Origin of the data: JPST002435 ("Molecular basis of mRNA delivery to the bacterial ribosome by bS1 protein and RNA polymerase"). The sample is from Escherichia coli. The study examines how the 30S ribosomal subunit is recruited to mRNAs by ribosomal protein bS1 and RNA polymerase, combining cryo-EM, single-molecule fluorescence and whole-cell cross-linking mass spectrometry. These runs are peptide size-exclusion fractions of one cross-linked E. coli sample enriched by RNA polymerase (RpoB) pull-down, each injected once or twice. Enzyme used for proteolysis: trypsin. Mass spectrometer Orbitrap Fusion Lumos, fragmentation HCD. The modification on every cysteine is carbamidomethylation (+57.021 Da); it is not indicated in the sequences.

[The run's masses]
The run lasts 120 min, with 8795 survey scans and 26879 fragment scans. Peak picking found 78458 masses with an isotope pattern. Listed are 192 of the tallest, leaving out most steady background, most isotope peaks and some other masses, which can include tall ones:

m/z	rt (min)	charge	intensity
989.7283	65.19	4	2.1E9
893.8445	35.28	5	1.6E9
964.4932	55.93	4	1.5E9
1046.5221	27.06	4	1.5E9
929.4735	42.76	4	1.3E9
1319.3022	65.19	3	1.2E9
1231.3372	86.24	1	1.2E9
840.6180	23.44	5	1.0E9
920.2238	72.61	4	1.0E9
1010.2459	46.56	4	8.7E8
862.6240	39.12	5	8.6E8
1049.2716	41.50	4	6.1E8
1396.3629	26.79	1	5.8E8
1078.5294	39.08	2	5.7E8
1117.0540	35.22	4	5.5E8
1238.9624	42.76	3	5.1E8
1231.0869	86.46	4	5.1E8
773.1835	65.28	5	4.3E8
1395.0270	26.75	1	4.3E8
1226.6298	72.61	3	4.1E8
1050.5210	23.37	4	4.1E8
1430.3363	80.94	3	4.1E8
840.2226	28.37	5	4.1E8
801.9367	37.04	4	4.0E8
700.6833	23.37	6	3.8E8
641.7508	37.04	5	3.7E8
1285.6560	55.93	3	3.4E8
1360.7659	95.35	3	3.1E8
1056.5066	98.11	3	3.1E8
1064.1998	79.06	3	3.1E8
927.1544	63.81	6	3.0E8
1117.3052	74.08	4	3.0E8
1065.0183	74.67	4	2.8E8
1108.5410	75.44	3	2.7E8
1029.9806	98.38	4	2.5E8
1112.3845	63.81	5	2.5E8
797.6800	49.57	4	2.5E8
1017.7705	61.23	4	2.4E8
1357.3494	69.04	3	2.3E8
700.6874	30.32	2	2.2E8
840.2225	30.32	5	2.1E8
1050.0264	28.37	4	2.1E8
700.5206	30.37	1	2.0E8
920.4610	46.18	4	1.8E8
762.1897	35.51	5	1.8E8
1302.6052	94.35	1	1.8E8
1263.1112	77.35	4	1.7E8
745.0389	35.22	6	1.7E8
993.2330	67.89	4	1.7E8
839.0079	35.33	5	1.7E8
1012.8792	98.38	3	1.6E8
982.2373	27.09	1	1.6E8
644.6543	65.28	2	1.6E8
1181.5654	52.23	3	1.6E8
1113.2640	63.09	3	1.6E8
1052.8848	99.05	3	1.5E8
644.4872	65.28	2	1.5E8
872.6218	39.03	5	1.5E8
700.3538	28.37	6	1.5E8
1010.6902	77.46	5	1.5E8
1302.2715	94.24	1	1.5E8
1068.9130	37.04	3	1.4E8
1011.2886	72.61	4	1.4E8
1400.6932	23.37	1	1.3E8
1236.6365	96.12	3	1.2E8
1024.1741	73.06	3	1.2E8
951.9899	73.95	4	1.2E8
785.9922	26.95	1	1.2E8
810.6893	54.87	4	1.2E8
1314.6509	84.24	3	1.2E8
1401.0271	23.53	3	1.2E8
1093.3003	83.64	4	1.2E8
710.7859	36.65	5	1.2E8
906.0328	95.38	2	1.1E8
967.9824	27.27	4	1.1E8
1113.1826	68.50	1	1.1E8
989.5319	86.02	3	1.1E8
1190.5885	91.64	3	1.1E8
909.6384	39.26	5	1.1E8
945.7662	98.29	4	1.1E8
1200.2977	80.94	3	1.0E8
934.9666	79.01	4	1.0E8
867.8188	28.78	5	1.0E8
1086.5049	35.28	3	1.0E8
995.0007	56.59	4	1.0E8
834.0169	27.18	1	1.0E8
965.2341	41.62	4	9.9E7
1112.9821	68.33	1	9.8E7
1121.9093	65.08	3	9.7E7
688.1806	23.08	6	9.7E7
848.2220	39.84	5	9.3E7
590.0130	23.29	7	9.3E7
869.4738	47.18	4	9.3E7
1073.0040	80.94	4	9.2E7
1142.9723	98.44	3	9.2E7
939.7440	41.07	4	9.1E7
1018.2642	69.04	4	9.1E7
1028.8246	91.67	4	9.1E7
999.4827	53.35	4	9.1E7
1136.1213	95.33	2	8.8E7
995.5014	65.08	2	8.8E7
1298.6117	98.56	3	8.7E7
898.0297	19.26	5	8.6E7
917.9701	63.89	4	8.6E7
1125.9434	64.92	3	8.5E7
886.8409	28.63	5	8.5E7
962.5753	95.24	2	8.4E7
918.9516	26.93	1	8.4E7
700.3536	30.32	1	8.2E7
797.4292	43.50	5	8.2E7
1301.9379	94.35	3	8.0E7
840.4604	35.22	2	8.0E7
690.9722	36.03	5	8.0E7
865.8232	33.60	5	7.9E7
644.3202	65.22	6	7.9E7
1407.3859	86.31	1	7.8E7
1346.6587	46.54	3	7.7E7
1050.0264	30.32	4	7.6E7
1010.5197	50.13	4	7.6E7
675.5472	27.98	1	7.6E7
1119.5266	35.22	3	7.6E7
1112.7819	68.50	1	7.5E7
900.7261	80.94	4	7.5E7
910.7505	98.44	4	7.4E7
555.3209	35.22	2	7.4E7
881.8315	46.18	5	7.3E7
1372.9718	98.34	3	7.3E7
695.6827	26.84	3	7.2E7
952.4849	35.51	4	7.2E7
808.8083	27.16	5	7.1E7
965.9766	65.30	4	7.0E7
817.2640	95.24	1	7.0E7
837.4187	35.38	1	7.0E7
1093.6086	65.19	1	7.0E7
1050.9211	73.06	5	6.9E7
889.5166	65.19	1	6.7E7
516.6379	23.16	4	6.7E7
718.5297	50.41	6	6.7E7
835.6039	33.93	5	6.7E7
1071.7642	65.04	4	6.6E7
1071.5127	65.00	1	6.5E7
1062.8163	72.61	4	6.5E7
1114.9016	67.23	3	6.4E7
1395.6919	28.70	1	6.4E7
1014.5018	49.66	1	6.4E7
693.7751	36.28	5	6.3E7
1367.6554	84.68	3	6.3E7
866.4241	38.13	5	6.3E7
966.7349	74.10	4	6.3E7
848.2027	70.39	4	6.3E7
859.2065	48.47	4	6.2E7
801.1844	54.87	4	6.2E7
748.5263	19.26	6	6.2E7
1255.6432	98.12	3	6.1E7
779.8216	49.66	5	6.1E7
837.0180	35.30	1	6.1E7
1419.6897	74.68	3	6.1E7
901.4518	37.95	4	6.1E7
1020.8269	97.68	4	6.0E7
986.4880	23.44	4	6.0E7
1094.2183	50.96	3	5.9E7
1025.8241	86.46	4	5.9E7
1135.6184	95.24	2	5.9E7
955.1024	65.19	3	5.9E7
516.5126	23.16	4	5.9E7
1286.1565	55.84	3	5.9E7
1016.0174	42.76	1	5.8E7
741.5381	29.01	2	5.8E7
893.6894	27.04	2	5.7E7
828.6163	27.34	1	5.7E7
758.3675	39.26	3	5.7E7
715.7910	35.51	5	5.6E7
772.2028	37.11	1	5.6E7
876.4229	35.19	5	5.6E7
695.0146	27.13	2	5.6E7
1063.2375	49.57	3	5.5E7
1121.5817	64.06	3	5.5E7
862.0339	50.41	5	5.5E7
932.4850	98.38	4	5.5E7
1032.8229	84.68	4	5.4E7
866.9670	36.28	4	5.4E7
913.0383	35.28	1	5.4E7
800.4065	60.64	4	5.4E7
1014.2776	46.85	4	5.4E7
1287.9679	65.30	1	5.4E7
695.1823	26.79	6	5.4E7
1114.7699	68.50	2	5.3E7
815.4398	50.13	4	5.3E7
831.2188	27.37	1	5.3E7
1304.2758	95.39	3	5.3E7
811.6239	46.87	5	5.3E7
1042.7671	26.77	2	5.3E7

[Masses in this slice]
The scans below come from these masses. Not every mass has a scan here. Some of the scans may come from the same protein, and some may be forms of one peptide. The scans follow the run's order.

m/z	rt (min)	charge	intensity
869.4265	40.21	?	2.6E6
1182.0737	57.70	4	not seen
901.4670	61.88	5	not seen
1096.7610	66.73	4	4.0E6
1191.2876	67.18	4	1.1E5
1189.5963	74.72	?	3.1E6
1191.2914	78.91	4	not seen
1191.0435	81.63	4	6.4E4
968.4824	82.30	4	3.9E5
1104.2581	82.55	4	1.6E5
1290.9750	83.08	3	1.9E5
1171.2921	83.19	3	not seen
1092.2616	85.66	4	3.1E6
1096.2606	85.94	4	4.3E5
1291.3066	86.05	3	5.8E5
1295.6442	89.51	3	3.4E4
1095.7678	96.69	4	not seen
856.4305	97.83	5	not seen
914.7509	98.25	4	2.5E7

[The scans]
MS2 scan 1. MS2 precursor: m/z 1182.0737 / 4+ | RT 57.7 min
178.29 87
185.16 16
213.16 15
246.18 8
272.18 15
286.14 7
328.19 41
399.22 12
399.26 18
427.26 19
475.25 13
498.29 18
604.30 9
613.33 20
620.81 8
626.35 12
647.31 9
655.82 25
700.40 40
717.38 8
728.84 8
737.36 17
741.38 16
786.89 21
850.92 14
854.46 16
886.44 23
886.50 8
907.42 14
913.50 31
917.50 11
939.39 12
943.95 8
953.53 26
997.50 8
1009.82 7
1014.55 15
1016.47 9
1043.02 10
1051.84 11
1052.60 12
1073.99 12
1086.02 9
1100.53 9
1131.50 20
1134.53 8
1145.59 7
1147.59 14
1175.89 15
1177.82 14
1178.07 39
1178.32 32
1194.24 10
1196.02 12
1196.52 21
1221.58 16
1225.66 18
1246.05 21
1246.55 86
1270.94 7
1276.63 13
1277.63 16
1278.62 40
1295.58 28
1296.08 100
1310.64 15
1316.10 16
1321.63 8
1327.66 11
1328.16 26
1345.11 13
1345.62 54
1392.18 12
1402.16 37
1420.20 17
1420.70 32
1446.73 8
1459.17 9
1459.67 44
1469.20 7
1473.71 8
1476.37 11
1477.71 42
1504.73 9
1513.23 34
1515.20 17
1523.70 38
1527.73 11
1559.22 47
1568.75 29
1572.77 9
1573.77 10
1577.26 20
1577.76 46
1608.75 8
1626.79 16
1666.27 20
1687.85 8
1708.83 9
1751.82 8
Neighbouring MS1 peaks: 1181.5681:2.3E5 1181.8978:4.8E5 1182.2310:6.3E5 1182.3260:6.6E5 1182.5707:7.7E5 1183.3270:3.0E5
Likeliest peptide: WLDEKDPLQNAYVQAN[+0.9840]GQVINQDPYHYYTITESAEQELIK
P(correct): 85%
Competing matches: other, probability 15%
Peak annotations: y8 at 917.50; y10 at 1147.59; y14 at 1687.85; y17^2 at 1043.02; y18^2 at 1100.53; y20^2 at 1221.58; y22^2 at 1327.66; y24^2 at 1420.20; y25^2 at 1477.71; y26^2 at 1513.23; y27^2 at 1577.26; y27^3 at 1051.84; y28^2 at 1626.79; b8 at 997.50; b11 at 1310.64; b11^2 at 655.82; b12 at 1473.71; b12^2 at 737.36; b13 at 1572.77; b13^2 at 786.89; b14^2 at 850.92; b15^2 at 886.44; b16^2 at 943.95; b19^2 at 1086.02; y25-NH3^2 at 1469.20; y26-NH3^2 at 1504.73; y27-NH3^2 at 1568.75; b11-NH3^2 at 647.31; b12-NH3^2 at 728.84; a2 at 272.18; precursor-NH3^4 at 1177.82; precursor-NH3^4 13C at 1178.07; precursor-NH3^4 13C2 at 1178.32; y22^2 13C at 1328.16; y24^2 13C at 1420.70; b13 13C at 1573.77; y27^2 13C at 1577.76

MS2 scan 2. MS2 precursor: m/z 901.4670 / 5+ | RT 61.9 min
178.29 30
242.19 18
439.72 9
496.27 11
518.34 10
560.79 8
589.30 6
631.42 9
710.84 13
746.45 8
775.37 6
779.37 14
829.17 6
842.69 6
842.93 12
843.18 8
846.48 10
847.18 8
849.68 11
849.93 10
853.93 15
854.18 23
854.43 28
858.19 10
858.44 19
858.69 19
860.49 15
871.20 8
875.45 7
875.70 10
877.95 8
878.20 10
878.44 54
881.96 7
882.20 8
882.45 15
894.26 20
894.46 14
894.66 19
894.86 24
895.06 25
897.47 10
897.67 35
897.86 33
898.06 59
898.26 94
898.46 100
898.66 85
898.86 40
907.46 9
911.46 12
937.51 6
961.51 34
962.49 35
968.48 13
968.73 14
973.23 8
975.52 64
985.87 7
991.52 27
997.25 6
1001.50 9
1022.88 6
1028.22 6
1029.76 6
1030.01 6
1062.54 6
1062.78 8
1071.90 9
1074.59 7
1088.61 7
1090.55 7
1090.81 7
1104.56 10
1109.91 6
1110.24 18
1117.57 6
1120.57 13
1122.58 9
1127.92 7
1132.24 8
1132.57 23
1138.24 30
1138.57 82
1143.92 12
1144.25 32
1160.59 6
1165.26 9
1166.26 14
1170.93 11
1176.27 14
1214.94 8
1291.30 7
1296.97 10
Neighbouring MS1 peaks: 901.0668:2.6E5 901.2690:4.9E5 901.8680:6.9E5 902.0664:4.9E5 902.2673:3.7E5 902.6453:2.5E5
Likeliest peptide: no confident match

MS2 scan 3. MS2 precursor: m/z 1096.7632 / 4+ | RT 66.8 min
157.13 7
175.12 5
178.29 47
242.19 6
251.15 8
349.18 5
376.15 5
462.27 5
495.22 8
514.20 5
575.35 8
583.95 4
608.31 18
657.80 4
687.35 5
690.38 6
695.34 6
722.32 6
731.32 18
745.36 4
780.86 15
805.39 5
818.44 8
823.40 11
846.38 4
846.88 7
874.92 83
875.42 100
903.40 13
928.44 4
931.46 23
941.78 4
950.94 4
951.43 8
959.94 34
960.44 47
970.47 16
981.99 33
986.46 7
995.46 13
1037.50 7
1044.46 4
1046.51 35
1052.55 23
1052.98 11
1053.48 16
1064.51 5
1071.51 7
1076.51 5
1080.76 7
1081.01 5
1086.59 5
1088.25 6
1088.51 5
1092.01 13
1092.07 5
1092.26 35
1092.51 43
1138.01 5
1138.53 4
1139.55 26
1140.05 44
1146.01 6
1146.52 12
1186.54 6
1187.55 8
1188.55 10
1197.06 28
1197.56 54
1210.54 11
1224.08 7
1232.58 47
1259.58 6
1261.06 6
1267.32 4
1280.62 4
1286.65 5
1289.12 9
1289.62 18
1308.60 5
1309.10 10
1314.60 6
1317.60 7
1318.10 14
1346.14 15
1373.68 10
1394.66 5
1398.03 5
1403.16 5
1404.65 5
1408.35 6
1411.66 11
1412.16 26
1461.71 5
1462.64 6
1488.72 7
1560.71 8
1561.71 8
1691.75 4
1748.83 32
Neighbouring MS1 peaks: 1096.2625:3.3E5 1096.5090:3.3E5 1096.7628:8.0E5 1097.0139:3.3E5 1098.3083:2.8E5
Likeliest peptide: LHDEISQFTDQM[+15.9949]VMNLADWETLPYDSFSPHQDIISSR isolated at M+2
P(correct): 99%
Peak annotations: y1 at 175.12; y3 at 349.18; y4 at 462.27; y5 at 575.35; y6 at 690.38; y7 at 818.44; y9 at 1052.55; y11 at 1286.65; y12 at 1373.68; y12^2 at 687.35; y13 at 1488.72; y15 at 1748.83; y15^2 at 874.92; y16^2 at 931.46; y17^2 at 981.99; y18^2 at 1046.51; y19^2 at 1139.55; y20^2 at 1197.06; y21^2 at 1232.58; y22^2 at 1289.12; y23^2 at 1346.14; y24^2 at 1411.66; b2 at 251.15; b4 at 495.22; b5 at 608.31; b6 at 695.34; b7 at 823.40; b8 at 970.47; b9 at 1071.51; b10 at 1186.54; b11 at 1314.60; b11^2 at 657.80; b12^2 at 731.32; b13 at 1560.71; b13^2 at 780.86; b14 at 1691.75; b14^2 at 846.38; b15^2 at 903.40; b16^2 at 959.94; b17^2 at 995.46; b18^2 at 1052.98; b19^2 at 1146.01; b20^2 at 1210.54; b21^2 at 1261.06; b22^2 at 1317.60; y18-H2O^2 at 1037.50; y20-NH3^2 at 1188.55; y21-NH3^2 at 1224.08; y22-NH3^2 at 1280.62; y24-NH3^2 at 1403.16; b7-H2O at 805.39; b12-H2O^2 at 722.32; b16-H2O^2 at 950.94; b16-NH3^2 at 951.43; b17-H2O^2 at 986.46; b18-NH3^2 at 1044.46; b22-H2O^2 at 1308.60; b22-NH3^2 at 1309.10; precursor-NH3^4 at 1092.01; int PYD at 376.15; b14^2 13C at 846.88; y15^2 13C at 875.42; b16^2 13C at 960.44; b18^2 13C at 1053.48; precursor-NH3^4 13C at 1092.26; precursor-NH3^4 13C2 at 1092.51; y19^2 13C at 1140.05; b19^2 13C at 1146.52; b10 13C at 1187.55; y20^2 13C at 1197.56; y22^2 13C at 1289.62; b22^2 13C at 1318.10; y24^2 13C at 1412.16; b13 13C at 1561.71

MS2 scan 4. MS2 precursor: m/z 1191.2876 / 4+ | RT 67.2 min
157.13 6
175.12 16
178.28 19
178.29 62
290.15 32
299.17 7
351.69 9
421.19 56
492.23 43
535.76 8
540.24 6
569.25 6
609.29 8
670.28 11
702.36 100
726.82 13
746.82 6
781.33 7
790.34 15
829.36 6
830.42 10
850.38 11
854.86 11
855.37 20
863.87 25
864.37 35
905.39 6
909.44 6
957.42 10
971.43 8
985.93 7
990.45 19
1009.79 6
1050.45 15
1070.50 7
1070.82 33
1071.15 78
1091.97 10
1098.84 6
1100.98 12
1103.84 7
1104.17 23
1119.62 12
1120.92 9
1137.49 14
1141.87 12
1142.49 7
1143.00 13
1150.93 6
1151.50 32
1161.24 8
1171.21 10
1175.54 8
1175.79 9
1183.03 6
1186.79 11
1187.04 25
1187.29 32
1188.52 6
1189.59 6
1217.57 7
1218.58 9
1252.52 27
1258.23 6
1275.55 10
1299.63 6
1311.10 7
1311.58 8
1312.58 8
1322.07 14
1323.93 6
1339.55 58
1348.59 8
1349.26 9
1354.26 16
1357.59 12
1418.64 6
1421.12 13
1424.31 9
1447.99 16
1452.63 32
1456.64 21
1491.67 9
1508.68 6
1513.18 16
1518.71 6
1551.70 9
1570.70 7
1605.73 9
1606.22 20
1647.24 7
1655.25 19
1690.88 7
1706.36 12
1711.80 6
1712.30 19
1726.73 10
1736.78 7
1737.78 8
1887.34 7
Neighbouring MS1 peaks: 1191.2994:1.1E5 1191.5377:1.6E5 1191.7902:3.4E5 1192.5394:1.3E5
Likeliest peptide: HDREQYQLFCDSFPFETTPDQAQAINAVLSDM[+15.9949]CQPLAMDR isolated at M+1
P(correct): 90%
Peak annotations: y1 at 175.12; y2 at 290.15; y3 at 421.19; y4 at 492.23; y6 at 702.36; y6^2 at 351.69; y7 at 830.42; y8 at 990.45; y9 at 1137.49; y9^2 at 569.25; y10 at 1252.52; y11 at 1339.55; y11^2 at 670.28; y12 at 1452.63; y12^2 at 726.82; y13 at 1551.70; y15 at 1736.78; b6 at 829.36; b7 at 957.42; b8 at 1070.50; b8^2 at 535.76; b9 at 1217.57; b9^2 at 609.29; b11^2 at 746.82; b12^2 at 790.34; b13 at 1726.73; b13^2 at 863.87; b15^2 at 985.93; b16^2 at 1050.45; b17^2 at 1100.98; b18^2 at 1151.50; b23^2 at 1421.12; b24^2 at 1456.64; b24^3 at 971.43; b25^2 at 1513.18; b27^2 at 1605.73; b27^3 at 1070.82; b28^2 at 1655.25; b28^3 at 1103.84; b29^2 at 1711.80; y10-CH4SO at 1188.52; y11-CH4SO at 1275.55; b12-H2O^2 at 781.33; b13-H2O^2 at 854.86; b17-H2O^2 at 1091.97; b18-H2O^2 at 1142.49; precursor-NH3^4 at 1186.79; int AIN at 299.17; int PDQAQ at 540.24; b13-H2O^2 13C at 855.37; b13^2 13C at 864.37; b27^3 13C at 1071.15; b28^3 13C at 1104.17; b18-H2O^2 13C at 1143.00; precursor-NH3^4 13C at 1187.04; precursor-NH3^4 13C2 at 1187.29; b9 13C at 1218.58; b27^2 13C at 1606.22; b29^2 13C at 1712.30; y15 13C at 1737.78

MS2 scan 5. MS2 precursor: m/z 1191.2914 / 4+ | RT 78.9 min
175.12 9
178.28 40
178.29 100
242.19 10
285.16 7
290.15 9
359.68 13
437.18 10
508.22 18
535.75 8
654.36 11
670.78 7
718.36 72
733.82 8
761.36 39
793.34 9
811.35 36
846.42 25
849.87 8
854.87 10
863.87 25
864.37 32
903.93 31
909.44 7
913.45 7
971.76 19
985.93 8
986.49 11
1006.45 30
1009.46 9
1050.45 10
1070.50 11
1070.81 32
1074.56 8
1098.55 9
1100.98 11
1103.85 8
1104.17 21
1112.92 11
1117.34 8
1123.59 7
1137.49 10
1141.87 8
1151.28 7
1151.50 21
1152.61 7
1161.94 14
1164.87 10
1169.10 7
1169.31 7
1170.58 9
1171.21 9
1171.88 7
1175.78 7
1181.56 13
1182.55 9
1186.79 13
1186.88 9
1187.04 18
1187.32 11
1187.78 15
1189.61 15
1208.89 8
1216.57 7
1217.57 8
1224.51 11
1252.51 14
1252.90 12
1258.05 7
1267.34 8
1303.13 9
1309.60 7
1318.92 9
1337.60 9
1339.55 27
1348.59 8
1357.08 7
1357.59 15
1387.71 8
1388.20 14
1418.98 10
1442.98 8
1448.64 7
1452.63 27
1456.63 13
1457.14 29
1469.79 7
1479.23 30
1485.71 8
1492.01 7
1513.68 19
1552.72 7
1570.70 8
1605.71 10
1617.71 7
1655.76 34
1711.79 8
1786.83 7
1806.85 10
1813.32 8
Likeliest peptide: HDREQYQLFCDSFPFETTPDQAQAINAVLSDMCQPLAM[+15.9949]DR isolated at M+1
P(correct): 75%
Competing matches: HDREQYQLFCDSFPFETTPDQAQAIN[+0.9840]AVLSDMCQPLAM[+15.9949]DR, probability 15%
The 1 Da shift has two readings: isotope or deamidation.
Peak annotations, taking the likeliest candidate: y1 at 175.12; y2 at 290.15; y3 at 437.18; y4 at 508.22; y6 at 718.36; y6^2 at 359.68; y7 at 846.42; y8 at 1006.45; y9 at 1137.49; y10 at 1252.51; y11 at 1339.55; y12 at 1452.63; b8 at 1070.50; b8^2 at 535.75; b9 at 1217.57; b13^2 at 863.87; b15^2 at 985.93; b16^2 at 1050.45; b17^2 at 1100.98; b18^2 at 1151.50; b22^2 at 1357.08; b24^2 at 1456.63; b27^2 at 1605.71; b27^3 at 1070.81; b28^3 at 1103.85; b29^2 at 1711.79; b31^3 at 1208.89; b34^3 at 1348.59; y6-CH4SO at 654.36; b6-H2O at 811.35; b13-H2O^2 at 854.87; int NAV at 285.16; b13^2 13C at 864.37; b28^3 13C at 1104.17; b22^2 13C at 1357.59; b24^2 13C at 1457.14

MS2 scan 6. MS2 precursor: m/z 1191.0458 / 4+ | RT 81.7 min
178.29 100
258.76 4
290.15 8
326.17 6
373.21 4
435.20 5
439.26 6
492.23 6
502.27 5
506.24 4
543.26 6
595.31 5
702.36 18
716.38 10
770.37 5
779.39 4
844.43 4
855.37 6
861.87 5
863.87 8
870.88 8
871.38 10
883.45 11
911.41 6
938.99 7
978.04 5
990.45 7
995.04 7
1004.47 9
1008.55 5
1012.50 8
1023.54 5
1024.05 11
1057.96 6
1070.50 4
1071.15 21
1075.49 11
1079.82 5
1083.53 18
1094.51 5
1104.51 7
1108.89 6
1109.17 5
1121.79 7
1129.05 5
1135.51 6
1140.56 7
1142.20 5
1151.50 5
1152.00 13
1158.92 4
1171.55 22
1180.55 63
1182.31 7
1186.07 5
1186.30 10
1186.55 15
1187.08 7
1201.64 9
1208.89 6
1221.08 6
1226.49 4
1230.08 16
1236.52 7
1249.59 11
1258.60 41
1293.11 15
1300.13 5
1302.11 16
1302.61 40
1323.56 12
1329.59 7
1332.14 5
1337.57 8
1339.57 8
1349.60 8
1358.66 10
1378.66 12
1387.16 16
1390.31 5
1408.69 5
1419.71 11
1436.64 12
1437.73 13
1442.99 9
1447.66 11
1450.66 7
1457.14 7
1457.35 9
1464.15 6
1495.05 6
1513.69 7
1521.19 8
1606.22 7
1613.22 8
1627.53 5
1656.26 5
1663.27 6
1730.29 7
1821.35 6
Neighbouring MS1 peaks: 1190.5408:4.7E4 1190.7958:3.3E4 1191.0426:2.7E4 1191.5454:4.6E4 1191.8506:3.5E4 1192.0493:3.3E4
Likeliest peptide: HDREQYQLFCDSFPFETTP[+15.9949]DQAQAINAVLSDMCQPLAMDR
P(correct): 50%
Competing matches: HDREQYQLFCDSFPFETTPDQAQAINAVLSDM[+15.9949]CQPLAMDR, probability 25%; HDREQYQLFCDSFP[+15.9949]FETTPDQAQAINAVLSDMCQPLAMDR, probability 10%
The doubt is over which residue is modified.
Peak annotations, taking the likeliest candidate: y2 at 290.15; y4 at 492.23; y6 at 702.36; y8 at 990.45; y10 at 1236.52; y11 at 1323.56; y12 at 1436.64; b8 at 1070.50; b13^2 at 863.87; b18^2 at 1151.50; b25^2 at 1521.19; b28^2 at 1663.27; b28^3 at 1109.17; b37^3 at 1447.66; b13-NH3^2 at 855.37; precursor-H2O^4 at 1186.55

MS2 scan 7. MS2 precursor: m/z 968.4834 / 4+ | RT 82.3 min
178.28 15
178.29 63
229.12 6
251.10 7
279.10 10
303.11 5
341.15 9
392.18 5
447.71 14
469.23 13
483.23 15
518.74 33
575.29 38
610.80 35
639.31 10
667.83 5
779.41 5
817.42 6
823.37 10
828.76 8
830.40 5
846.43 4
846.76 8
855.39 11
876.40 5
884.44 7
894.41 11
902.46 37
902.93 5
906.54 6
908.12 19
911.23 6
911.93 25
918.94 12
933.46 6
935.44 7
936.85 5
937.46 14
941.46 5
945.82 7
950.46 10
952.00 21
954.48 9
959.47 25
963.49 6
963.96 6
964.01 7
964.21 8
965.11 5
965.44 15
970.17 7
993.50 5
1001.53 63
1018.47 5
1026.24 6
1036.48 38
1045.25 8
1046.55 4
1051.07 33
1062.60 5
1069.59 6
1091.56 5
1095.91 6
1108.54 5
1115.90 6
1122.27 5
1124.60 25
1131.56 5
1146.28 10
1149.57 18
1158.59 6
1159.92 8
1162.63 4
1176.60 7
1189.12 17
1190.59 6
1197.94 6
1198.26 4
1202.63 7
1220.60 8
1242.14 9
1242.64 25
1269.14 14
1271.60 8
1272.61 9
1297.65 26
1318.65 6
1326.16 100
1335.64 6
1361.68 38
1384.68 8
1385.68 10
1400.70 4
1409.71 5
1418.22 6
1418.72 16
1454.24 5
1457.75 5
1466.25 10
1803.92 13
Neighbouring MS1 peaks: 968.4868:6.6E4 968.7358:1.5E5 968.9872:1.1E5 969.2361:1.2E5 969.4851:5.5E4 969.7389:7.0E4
Likeliest peptide: YCGDLTLAAAIAGGCEFVVVPEVEFSREDLVNEIK
P(correct): 90%
Peak annotations: y15 at 1803.92; y15^2 at 902.46; y16^2 at 952.00; y17^2 at 1001.53; y18^2 at 1051.07; y19^2 at 1124.60; y20^2 at 1189.12; y21^2 at 1269.14; y21^3 at 846.43; y22^2 at 1297.65; y23^2 at 1326.16; y23^3 at 884.44; y24^2 at 1361.68; y24^3 at 908.12; y25^2 at 1418.22; y25^3 at 945.82; b7 at 823.37; b8 at 894.41; b9 at 965.44; b10 at 1036.48; b11 at 1149.57; b12 at 1220.60; y25-NH3^2 at 1409.71; b8-H2O at 876.40; b10-H2O at 1018.47; b11-H2O at 1131.56; int DL at 229.12; y21^3 13C at 846.76; y25^2 13C at 1418.72

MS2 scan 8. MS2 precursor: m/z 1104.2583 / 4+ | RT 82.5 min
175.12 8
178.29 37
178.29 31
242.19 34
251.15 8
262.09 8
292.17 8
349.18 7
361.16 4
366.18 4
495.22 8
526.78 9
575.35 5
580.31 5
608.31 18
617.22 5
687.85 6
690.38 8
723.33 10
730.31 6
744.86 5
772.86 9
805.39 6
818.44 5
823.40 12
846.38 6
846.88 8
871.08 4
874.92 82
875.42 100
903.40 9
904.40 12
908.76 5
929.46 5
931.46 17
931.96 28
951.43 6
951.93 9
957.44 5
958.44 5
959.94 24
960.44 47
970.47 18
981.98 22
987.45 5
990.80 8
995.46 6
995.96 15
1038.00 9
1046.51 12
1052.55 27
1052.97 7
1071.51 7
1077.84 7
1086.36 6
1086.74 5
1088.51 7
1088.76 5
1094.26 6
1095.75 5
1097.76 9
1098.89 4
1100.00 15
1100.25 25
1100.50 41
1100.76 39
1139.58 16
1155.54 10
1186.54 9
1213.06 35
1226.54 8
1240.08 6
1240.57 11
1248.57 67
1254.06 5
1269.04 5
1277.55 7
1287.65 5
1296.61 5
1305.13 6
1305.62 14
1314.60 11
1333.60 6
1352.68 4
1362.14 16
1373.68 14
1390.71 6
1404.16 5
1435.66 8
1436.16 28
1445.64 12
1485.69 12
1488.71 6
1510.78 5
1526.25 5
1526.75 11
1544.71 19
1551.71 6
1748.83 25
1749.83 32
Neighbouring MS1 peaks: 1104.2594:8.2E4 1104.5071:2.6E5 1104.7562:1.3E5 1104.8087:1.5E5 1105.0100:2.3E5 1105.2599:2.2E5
Likeliest peptide: LHDEISQFTDQMVM[+15.9949]NLADW[+31.9898]ETLPYDSFSPHQDIISSR
P(correct): 90%
Peak annotations: y1 at 175.12; y3 at 349.18; y5 at 575.35; y6 at 690.38; y7 at 818.44; y9 at 1052.55; y9^2 at 526.78; y10 at 1139.58; y12 at 1373.68; y13 at 1488.71; y13^2 at 744.86; y15 at 1748.83; y15^2 at 874.92; y16^2 at 931.46; y17^2 at 981.98; y18^2 at 1046.51; y19^2 at 1155.54; y20^2 at 1213.06; y21^2 at 1248.57; y22^2 at 1305.13; y23^2 at 1362.14; y24^2 at 1435.66; y24^3 at 957.44; y31^3 at 1240.57; b2 at 251.15; b3 at 366.18; b4 at 495.22; b5 at 608.31; b7 at 823.40; b8 at 970.47; b9 at 1071.51; b10 at 1186.54; b11 at 1314.60; b12 at 1445.64; b12^2 at 723.33; b13 at 1544.71; b13^2 at 772.86; b14^2 at 846.38; b15^2 at 903.40; b16^2 at 959.94; b17^2 at 995.46; b18^2 at 1052.97; b20^2 at 1226.54; b22^2 at 1333.60; b7-H2O at 805.39; b16-NH3^2 at 951.43; a5 at 580.31; precursor-NH3^4 at 1100.00; int M[+15.9949]N at 262.09; int VM[+15.9949]N at 361.16; b14^2 13C at 846.88; y15^2 13C at 875.42; y16^2 13C at 931.96; b16-NH3^2 13C at 951.93; b16^2 13C at 960.44; precursor-NH3^4 13C at 1100.25; precursor-NH3^4 13C2 at 1100.50; precursor-NH3^4 13C3 at 1100.76; y22^2 13C at 1305.62; y15 13C at 1749.83

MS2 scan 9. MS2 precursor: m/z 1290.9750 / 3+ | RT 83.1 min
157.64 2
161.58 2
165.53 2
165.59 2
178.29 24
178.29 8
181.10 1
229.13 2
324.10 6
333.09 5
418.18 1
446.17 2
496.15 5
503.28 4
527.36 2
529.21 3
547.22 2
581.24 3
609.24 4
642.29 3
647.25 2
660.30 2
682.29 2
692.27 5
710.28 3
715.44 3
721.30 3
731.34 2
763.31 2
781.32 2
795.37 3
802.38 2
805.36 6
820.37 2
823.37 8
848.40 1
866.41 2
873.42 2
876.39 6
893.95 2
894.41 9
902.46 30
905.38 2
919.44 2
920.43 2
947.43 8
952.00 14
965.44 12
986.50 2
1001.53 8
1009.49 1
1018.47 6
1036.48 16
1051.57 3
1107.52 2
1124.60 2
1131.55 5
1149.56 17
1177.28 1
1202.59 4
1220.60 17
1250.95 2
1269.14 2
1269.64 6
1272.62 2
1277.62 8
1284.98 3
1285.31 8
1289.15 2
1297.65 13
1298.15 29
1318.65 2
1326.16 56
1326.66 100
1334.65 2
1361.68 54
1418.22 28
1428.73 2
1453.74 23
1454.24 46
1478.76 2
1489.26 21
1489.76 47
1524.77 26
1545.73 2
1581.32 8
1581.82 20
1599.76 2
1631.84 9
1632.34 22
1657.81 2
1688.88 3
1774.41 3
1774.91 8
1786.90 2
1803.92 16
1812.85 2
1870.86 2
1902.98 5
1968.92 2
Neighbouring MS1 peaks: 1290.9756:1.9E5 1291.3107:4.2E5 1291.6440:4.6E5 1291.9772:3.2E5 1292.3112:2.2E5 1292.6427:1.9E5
Same neutral mass as scan 7, in a different charge state. The peaks in common include scan 7's y16^2, y17^2, y19^2, y21^2, y22^2, y23^2, y24^2 and y25^2.
Likeliest peptide: YCGDLTLAAAIAGGCEFVVVPEVEFSREDLVNEIK
P(correct): 99%
Peak annotations: y4 at 503.28; y6 at 715.44; y12 at 1478.76; y15 at 1803.92; y15^2 at 902.46; y16 at 1902.98; y16^2 at 952.00; y17^2 at 1001.53; y19^2 at 1124.60; y21^2 at 1269.14; y22^2 at 1297.65; y23^2 at 1326.16; y24^2 at 1361.68; y25^2 at 1418.22; y26^2 at 1453.74; y27^2 at 1489.26; y28^2 at 1524.77; y29^2 at 1581.32; y30^2 at 1631.84; y33^2 at 1774.41; b2 at 324.10; b4 at 496.15; b5 at 609.24; b6 at 710.28; b7 at 823.37; b8 at 894.41; b9 at 965.44; b10 at 1036.48; b11 at 1149.56; b12 at 1220.60; b13 at 1277.62; b14 at 1334.65; b19 at 1968.92; y15-NH3 at 1786.90; y15-NH3^2 at 893.95; b6-H2O at 692.27; b7-H2O at 805.36; b8-H2O at 876.39; b9-H2O at 947.43; b10-H2O at 1018.47; b11-H2O at 1131.55; b12-H2O at 1202.59; a5 at 581.24; a6 at 682.29; a7 at 795.37; a8 at 866.41; precursor-H2O^3 at 1284.98; precursor-NH3^3 at 1285.31; int CGD at 333.09; int CGDL at 446.17; y21^2 13C at 1269.64; y22^2 13C at 1298.15; y23^2 13C at 1326.66; y26^2 13C at 1454.24; y27^2 13C at 1489.76; y29^2 13C at 1581.82; y30^2 13C at 1632.34; y33^2 13C at 1774.91

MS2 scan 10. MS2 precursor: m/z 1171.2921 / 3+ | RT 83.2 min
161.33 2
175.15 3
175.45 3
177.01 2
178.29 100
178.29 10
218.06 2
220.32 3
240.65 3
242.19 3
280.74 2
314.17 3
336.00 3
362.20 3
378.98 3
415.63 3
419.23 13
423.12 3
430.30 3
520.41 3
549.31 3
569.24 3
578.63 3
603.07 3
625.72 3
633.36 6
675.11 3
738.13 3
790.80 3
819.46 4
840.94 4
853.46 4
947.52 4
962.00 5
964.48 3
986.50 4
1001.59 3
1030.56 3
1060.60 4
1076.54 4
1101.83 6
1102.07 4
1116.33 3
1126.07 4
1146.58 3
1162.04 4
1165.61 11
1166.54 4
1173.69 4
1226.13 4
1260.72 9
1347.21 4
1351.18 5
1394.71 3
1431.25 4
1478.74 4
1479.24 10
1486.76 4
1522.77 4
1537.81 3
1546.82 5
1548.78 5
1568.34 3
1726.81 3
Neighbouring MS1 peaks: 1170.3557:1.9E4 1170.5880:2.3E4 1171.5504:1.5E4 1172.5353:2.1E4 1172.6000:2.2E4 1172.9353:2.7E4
Likeliest peptide: GIM[+15.9949]LDHATGIVVGETAVIENDVSILQSVTLGGTGK isolated at M+1
P(correct): 85%
Competing matches: other, probability 15%
Peak annotations: y4 at 362.20; y5 at 419.23; y7 at 633.36; y9 at 819.46; y10 at 947.52; y11 at 1060.60; y12 at 1173.69; y13 at 1260.72; b17^2 at 840.94; b19^2 at 962.00; b21^2 at 1076.54; b22^2 at 1126.07; b24^2 at 1226.13; b30^2 at 1546.82; b28-NH3^2 at 1431.25; b30-H2O^2 at 1537.81

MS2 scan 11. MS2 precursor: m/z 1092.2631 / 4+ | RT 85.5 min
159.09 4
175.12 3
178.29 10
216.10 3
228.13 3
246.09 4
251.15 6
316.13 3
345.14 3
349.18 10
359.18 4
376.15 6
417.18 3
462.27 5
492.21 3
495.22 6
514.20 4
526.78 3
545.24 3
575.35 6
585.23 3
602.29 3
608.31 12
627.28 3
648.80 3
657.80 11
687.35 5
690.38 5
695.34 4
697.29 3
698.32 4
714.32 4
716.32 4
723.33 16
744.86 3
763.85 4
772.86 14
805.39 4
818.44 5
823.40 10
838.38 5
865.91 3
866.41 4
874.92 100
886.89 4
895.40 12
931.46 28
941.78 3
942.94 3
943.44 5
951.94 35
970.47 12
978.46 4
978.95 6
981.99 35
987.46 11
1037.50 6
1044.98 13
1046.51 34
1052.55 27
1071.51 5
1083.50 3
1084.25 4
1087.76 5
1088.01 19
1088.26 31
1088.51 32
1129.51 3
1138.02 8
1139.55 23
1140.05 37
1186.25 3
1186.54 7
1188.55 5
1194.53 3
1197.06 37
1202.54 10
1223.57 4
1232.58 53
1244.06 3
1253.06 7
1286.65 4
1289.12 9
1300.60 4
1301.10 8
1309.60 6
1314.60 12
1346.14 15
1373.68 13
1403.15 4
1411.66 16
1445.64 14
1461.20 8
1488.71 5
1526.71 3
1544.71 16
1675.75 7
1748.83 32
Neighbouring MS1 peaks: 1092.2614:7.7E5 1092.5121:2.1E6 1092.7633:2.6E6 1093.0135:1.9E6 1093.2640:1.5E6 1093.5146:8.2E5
Compared with scan 8, this peptide measures about 47.98 Da lighter. Recurring here: that scan's y12, y13, y13^2, y15, y15^2, y16^2, y17^2 and y18^2. Moved by the same mass, divided by the ion's charge: scan 8's b20^2 to 1202.54, b22^2 to 1309.60, y24^2 to 1411.66.
Likeliest peptide: LHDEISQFTDQMVMNLADWETLPYDSFSPHQDIISSR
P(correct): 99%
Peak annotations: y1 at 175.12; y3 at 349.18; y4 at 462.27; y5 at 575.35; y6 at 690.38; y7 at 818.44; y9 at 1052.55; y9^2 at 526.78; y11 at 1286.65; y12 at 1373.68; y12^2 at 687.35; y13 at 1488.71; y13^2 at 744.86; y15 at 1748.83; y15^2 at 874.92; y16^2 at 931.46; y17^2 at 981.99; y18^2 at 1046.51; y19^2 at 1139.55; y20^2 at 1197.06; y21^2 at 1232.58; y22^2 at 1289.12; y23^2 at 1346.14; y24^2 at 1411.66; y25^2 at 1461.20; y26^2 at 1526.71; b2 at 251.15; b4 at 495.22; b5 at 608.31; b6 at 695.34; b7 at 823.40; b8 at 970.47; b9 at 1071.51; b10 at 1186.54; b11 at 1314.60; b11^2 at 657.80; b12 at 1445.64; b12^2 at 723.33; b13 at 1544.71; b13^2 at 772.86; b14 at 1675.75; b14^2 at 838.38; b15^2 at 895.40; b16^2 at 951.94; b17^2 at 987.46; b18^2 at 1044.98; b19^2 at 1138.02; b20^2 at 1202.54; b21^2 at 1253.06; b22^2 at 1309.60; y15-H2O^2 at 865.91; y15-NH3^2 at 866.41; y18-H2O^2 at 1037.50; y20-NH3^2 at 1188.55; y21-H2O^2 at 1223.57; y24-NH3^2 at 1403.15; b7-H2O at 805.39; b11-H2O^2 at 648.80; b12-H2O^2 at 714.32; b13-H2O^2 at 763.85; b15-NH3^2 at 886.89; b16-H2O^2 at 942.94; b16-NH3^2 at 943.44; b17-H2O^2 at 978.46; b17-NH3^2 at 978.95; b19-NH3^2 at 1129.51; b21-H2O^2 at 1244.06; b22-H2O^2 at 1300.60; b22-NH3^2 at 1301.10; precursor-H2O^4 at 1087.76; precursor-NH3^4 at 1088.01; int SQ at 216.10; int NL at 228.13; int MN at 246.09; int WE at 316.13; int TDQ at 345.14; int QMV at 359.18; int PYD at 376.15; int WET at 417.18; int QFTD at 492.21; int PYDSFS at 697.29; imm W at 159.09; precursor-NH3^4 13C at 1088.26; precursor-NH3^4 13C2 at 1088.51; y19^2 13C at 1140.05

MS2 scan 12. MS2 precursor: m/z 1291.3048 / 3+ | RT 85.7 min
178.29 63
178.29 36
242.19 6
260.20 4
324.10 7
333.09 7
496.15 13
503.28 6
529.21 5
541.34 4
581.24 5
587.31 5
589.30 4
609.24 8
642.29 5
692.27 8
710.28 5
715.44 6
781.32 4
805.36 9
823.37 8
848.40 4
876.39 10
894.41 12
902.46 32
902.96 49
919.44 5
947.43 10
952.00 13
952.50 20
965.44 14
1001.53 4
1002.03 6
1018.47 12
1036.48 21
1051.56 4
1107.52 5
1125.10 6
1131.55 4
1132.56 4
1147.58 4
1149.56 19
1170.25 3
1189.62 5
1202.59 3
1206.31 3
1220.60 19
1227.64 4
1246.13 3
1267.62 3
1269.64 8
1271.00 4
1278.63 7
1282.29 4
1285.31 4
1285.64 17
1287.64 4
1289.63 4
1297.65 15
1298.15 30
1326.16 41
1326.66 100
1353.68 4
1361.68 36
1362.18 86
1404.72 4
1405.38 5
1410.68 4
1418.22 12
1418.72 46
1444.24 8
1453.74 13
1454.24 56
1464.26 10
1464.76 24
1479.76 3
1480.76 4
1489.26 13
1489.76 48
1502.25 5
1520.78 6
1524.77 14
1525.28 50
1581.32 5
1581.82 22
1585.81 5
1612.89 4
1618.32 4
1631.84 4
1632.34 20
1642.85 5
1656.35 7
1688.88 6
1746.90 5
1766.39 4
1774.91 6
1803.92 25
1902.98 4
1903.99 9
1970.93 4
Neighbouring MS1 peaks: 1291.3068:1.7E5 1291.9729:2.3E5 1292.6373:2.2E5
Likeliest peptide: no peptide assigned

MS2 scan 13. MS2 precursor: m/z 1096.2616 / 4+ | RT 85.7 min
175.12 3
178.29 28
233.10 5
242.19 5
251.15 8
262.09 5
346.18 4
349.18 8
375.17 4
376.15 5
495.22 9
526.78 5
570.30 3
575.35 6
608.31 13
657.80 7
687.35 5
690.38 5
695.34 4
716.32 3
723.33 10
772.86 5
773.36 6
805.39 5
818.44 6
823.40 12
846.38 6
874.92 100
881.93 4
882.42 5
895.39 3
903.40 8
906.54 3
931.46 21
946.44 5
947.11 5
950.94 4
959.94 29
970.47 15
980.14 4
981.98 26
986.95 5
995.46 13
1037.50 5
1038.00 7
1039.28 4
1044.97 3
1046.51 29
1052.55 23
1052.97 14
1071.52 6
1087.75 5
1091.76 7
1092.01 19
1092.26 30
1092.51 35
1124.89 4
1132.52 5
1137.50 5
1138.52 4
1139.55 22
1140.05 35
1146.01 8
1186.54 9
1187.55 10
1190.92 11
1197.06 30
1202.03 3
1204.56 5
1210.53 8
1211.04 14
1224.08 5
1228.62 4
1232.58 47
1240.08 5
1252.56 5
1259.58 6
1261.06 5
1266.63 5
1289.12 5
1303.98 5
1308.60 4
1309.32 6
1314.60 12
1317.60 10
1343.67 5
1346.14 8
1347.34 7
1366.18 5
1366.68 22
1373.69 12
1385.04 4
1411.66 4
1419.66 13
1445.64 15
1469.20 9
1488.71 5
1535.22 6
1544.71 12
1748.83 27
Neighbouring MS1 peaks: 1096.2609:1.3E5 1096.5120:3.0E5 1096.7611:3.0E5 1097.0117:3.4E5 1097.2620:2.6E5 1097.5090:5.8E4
Relative to scan 11, the neutral mass is about 15.99 Da heavier. The peaks in common include that scan's y16^2, y17^2, y18^2, y19^2, y20^2, y21^2, y22^2 and y23^2. Shifted by that mass, divided by the ion's charge: that scan's b14^2 to 846.38, b15^2 to 903.40, b16^2 to 959.94, b17^2 to 995.46, b18^2 to 1052.97.
Likeliest peptide: LHDEISQFTDQMVM[+15.9949]NLADWETLPYDSFSPHQDIISSR
P(correct): 99%
Peak annotations: y1 at 175.12; y3 at 349.18; y5 at 575.35; y6 at 690.38; y7 at 818.44; y9 at 1052.55; y9^2 at 526.78; y10^2 at 570.30; y12 at 1373.69; y12^2 at 687.35; y13 at 1488.71; y15 at 1748.83; y15^2 at 874.92; y16^2 at 931.46; y17^2 at 981.98; y18^2 at 1046.51; y19^2 at 1139.55; y20^2 at 1197.06; y21^2 at 1232.58; y22^2 at 1289.12; y23^2 at 1346.14; y24^2 at 1419.66; y25^2 at 1469.20; b2 at 251.15; b4 at 495.22; b5 at 608.31; b6 at 695.34; b7 at 823.40; b8 at 970.47; b9 at 1071.52; b10 at 1186.54; b11 at 1314.60; b11^2 at 657.80; b12 at 1445.64; b12^2 at 723.33; b13 at 1544.71; b13^2 at 772.86; b14^2 at 846.38; b15^2 at 903.40; b16^2 at 959.94; b17^2 at 995.46; b18^2 at 1052.97; b19^2 at 1146.01; b20^2 at 1210.53; b21^2 at 1261.06; b22^2 at 1317.60; y18-H2O^2 at 1037.50; y18-NH3^2 at 1038.00; y21-NH3^2 at 1224.08; b7-H2O at 805.39; b16-H2O^2 at 950.94; b17-NH3^2 at 986.95; b19-NH3^2 at 1137.50; b20-NH3^2 at 1202.03; b21-NH3^2 at 1252.56; b22-H2O^2 at 1308.60; precursor-H2O^4 at 1091.76; precursor-NH3^4 at 1092.01; int M[+15.9949]N at 262.09; int M[+15.9949]NL at 375.17; int PYD at 376.15; b13^2 13C at 773.36; precursor-NH3^4 13C at 1092.26; precursor-NH3^4 13C2 at 1092.51; y19^2 13C at 1140.05; b10 13C at 1187.55; b20^2 13C at 1211.04

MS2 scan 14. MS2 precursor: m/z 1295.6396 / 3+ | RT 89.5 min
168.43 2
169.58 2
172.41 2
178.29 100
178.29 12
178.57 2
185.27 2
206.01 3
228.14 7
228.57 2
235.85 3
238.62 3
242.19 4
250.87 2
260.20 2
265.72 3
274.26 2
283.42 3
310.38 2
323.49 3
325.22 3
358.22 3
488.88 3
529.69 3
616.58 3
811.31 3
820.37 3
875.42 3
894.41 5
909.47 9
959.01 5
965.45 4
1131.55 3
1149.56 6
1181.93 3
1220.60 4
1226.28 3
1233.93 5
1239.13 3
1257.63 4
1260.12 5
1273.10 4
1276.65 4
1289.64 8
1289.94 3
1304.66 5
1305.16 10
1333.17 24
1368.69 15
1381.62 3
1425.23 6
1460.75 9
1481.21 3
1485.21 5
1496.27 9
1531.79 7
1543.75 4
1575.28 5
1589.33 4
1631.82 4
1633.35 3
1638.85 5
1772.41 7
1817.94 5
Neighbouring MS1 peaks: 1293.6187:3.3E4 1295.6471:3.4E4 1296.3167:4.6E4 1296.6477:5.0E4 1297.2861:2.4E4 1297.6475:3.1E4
Likeliest peptide: YCGDLTLAAAIAGGCEFVVVPE[+14.0157]VEFSREDLVNEIK
P(correct): 10%
Competing matches: YCGDLTLAAAIAGGCEFVVVPEVE[+14.0157]FSREDLVNEIK, probability 10%; YCGDLTLAAAIAGGCEFVVVPEVEFSRE[+14.0157]DLVNEIK, probability 10%; YCGDLTLAAAIAGGCEFVVVPEVEFSREDLVNE[+14.0157]IK, probability 5%; other, probability 65%
The doubt is over which residue is modified.
Peak annotations, taking the likeliest candidate: y2 at 260.20; y6^2 at 358.22; y15 at 1817.94; y15^2 at 909.47; y16^2 at 959.01; y22^2 at 1304.66; y23^2 at 1333.17; y24^2 at 1368.69; y25^2 at 1425.23; y26^2 at 1460.75; y27^2 at 1496.27; y28^2 at 1531.79; y30^2 at 1638.85; b8 at 894.41; b9 at 965.45; b11 at 1149.56; b12 at 1220.60; y2-H2O at 242.19; y33-H2O^2 at 1772.41; b11-H2O at 1131.55; precursor-H2O^3 at 1289.64; y22^2 13C at 1305.16

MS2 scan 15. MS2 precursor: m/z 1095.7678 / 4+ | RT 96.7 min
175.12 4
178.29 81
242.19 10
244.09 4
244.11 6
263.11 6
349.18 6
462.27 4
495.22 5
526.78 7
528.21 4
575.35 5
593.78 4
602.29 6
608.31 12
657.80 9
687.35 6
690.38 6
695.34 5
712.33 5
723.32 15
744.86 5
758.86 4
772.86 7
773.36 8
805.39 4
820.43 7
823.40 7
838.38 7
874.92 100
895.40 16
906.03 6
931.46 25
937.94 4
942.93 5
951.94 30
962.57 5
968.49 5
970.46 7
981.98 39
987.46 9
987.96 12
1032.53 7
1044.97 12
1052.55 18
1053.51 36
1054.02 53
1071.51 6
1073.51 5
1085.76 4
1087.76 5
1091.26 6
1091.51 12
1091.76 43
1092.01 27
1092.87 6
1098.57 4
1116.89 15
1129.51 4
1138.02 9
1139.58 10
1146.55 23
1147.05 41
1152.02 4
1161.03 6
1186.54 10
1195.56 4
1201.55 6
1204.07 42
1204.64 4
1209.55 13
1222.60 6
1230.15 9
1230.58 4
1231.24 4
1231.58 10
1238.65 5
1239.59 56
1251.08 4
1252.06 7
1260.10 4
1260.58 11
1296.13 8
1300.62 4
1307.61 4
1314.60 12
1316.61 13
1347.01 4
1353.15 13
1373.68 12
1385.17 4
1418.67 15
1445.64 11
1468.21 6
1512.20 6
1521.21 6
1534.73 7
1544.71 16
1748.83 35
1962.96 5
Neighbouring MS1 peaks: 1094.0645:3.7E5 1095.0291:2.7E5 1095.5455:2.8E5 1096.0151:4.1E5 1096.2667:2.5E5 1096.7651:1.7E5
Relative to scan 11, the neutral mass is about 14.02 Da heavier. Shared peaks include that scan's y9^2, y12, y12^2, y13^2, y15, y15^2, y16^2 and y17^2. Moved by the same mass, divided by the ion's charge: scan 11's b20^2 to 1209.55, b22^2 to 1316.61, y18^2 to 1053.51, y19^2 to 1146.55, y20^2 to 1204.07.
Likeliest peptide: LHDEISQFTDQMVMNLADWE[+14.0157]TLPYDSFSPHQDIISSR
P(correct): 90%
Peak annotations: y1 at 175.12; y3 at 349.18; y4 at 462.27; y5 at 575.35; y6 at 690.38; y9 at 1052.55; y9^2 at 526.78; y10 at 1139.58; y12 at 1373.68; y12^2 at 687.35; y13^2 at 744.86; y15 at 1748.83; y15^2 at 874.92; y16^2 at 931.46; y17 at 1962.96; y17^2 at 981.98; y18^2 at 1053.51; y19^2 at 1146.55; y20^2 at 1204.07; y21^2 at 1239.59; y22^2 at 1296.13; y23^2 at 1353.15; y24^2 at 1418.67; y25^2 at 1468.21; b4 at 495.22; b5 at 608.31; b6 at 695.34; b7 at 823.40; b8 at 970.46; b9 at 1071.51; b10 at 1186.54; b10^2 at 593.78; b11 at 1314.60; b11^2 at 657.80; b12 at 1445.64; b12^2 at 723.32; b13 at 1544.71; b13^2 at 772.86; b14^2 at 838.38; b15^2 at 895.40; b16^2 at 951.94; b17^2 at 987.46; b18^2 at 1044.97; b19^2 at 1138.02; b20^2 at 1209.55; b22^2 at 1316.61; y20-NH3^2 at 1195.56; y21-H2O^2 at 1230.58; b7-H2O at 805.39; b16-H2O^2 at 942.93; b19-NH3^2 at 1129.51; b22-H2O^2 at 1307.61; precursor-H2O^4 at 1091.26; precursor-NH3^4 at 1091.51; int DQ at 244.09; b13^2 13C at 773.36; b17^2 13C at 987.96; y18^2 13C at 1054.02; precursor-NH3^4 13C at 1091.76; precursor-NH3^4 13C2 at 1092.01; y19^2 13C at 1147.05

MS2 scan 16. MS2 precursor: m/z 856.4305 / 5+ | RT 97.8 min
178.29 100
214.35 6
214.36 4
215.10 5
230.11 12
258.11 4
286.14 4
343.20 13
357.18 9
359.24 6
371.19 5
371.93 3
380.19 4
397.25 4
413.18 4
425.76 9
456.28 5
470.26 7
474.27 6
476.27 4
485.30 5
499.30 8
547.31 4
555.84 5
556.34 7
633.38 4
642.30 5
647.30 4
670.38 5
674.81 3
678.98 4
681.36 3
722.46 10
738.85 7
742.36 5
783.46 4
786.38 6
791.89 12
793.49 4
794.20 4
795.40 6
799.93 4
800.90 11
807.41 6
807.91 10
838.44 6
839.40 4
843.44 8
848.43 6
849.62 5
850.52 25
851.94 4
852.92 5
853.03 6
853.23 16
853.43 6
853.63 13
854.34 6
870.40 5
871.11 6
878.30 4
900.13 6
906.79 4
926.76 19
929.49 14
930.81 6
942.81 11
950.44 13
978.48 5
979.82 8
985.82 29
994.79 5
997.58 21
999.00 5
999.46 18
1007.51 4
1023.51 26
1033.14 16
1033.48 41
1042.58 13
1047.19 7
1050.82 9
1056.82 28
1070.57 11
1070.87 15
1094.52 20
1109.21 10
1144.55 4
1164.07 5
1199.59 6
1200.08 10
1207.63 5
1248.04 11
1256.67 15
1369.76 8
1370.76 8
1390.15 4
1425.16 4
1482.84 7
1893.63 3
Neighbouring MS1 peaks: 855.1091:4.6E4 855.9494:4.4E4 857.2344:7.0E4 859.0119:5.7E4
Likeliest peptide: GALKPLAAAGFIATFAGLIFHYIGIGPNKEVDDDEEDHHE
P(correct): 90%
Peak annotations: y14^2 at 854.34; y21^2 at 1248.04; y24^3 at 926.76; y25^2 at 1425.16; y25^3 at 950.44; y26^3 at 999.46; y27^3 at 1033.14; y28^3 at 1056.82; y29^3 at 1094.52; b8 at 722.46; b9 at 793.49; b9^2 at 397.25; b10 at 850.52; b10^2 at 425.76; b11 at 997.58; b11^2 at 499.30; b12^2 at 555.84; b16-H2O at 1482.84; precursor-NH3^5 at 853.03; b12^2 13C at 556.34; precursor-NH3^5 13C at 853.23; precursor-NH3^5 13C2 at 853.43; precursor-NH3^5 13C3 at 853.63; y27^3 13C at 1033.48

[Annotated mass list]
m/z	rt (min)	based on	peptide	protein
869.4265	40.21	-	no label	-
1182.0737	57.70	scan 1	WLDEKDPLQNAYVQAN[+0.9840]GQVINQDPYHYYTITESAEQELIK	gss
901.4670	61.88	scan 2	no label	-
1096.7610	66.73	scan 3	LHDEISQFTDQM[+15.9949]VMNLADWETLPYDSFSPHQDIISSR isolated at M+2	mfd
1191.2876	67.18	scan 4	HDREQYQLFCDSFPFETTPDQAQAINAVLSDM[+15.9949]CQPLAMDR isolated at M+1	mfd
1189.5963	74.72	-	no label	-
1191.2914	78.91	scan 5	HDREQYQLFCDSFPFETTPDQAQAINAVLSDMCQPLAM[+15.9949]DR isolated at M+1 (uncertain)	mfd
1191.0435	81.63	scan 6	HDREQYQLFCDSFPFETTP[+15.9949]DQAQAINAVLSDMCQPLAMDR (site uncertain)	mfd
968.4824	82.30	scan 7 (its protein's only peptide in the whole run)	YCGDLTLAAAIAGGCEFVVVPEVEFSREDLVNEIK	pfkA (rests on one peptide)
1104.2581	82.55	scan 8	LHDEISQFTDQMVM[+15.9949]NLADW[+31.9898]ETLPYDSFSPHQDIISSR	mfd
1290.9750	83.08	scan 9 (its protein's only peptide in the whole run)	YCGDLTLAAAIAGGCEFVVVPEVEFSREDLVNEIK	pfkA (rests on one peptide)
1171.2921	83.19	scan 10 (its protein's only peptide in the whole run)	GIM[+15.9949]LDHATGIVVGETAVIENDVSILQSVTLGGTGK isolated at M+1	cysE (rests on one peptide)
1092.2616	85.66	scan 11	LHDEISQFTDQMVMNLADWETLPYDSFSPHQDIISSR	mfd
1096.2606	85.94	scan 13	LHDEISQFTDQMVM[+15.9949]NLADWETLPYDSFSPHQDIISSR	mfd
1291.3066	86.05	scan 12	no label	-
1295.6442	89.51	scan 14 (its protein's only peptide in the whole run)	YCGDLTLAAAIAGGCEFVVVPE[+14.0157]VEFSREDLVNEIK (only a guess)	pfkA, if the peptide is right (rests on one peptide)
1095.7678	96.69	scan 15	LHDEISQFTDQMVMNLADWE[+14.0157]TLPYDSFSPHQDIISSR	mfd
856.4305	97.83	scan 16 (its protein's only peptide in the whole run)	GALKPLAAAGFIATFAGLIFHYIGIGPNKEVDDDEEDHHE	fdnH (rests on one peptide)
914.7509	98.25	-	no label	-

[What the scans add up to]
- Scans 3, 4, 5, 6, 8, 11, 13 and 15: 2 peptides of Transcription-repair-coupling factor (mfd, P30958). These scans cover residues 55-91 and 585-624 of its 1148 residues.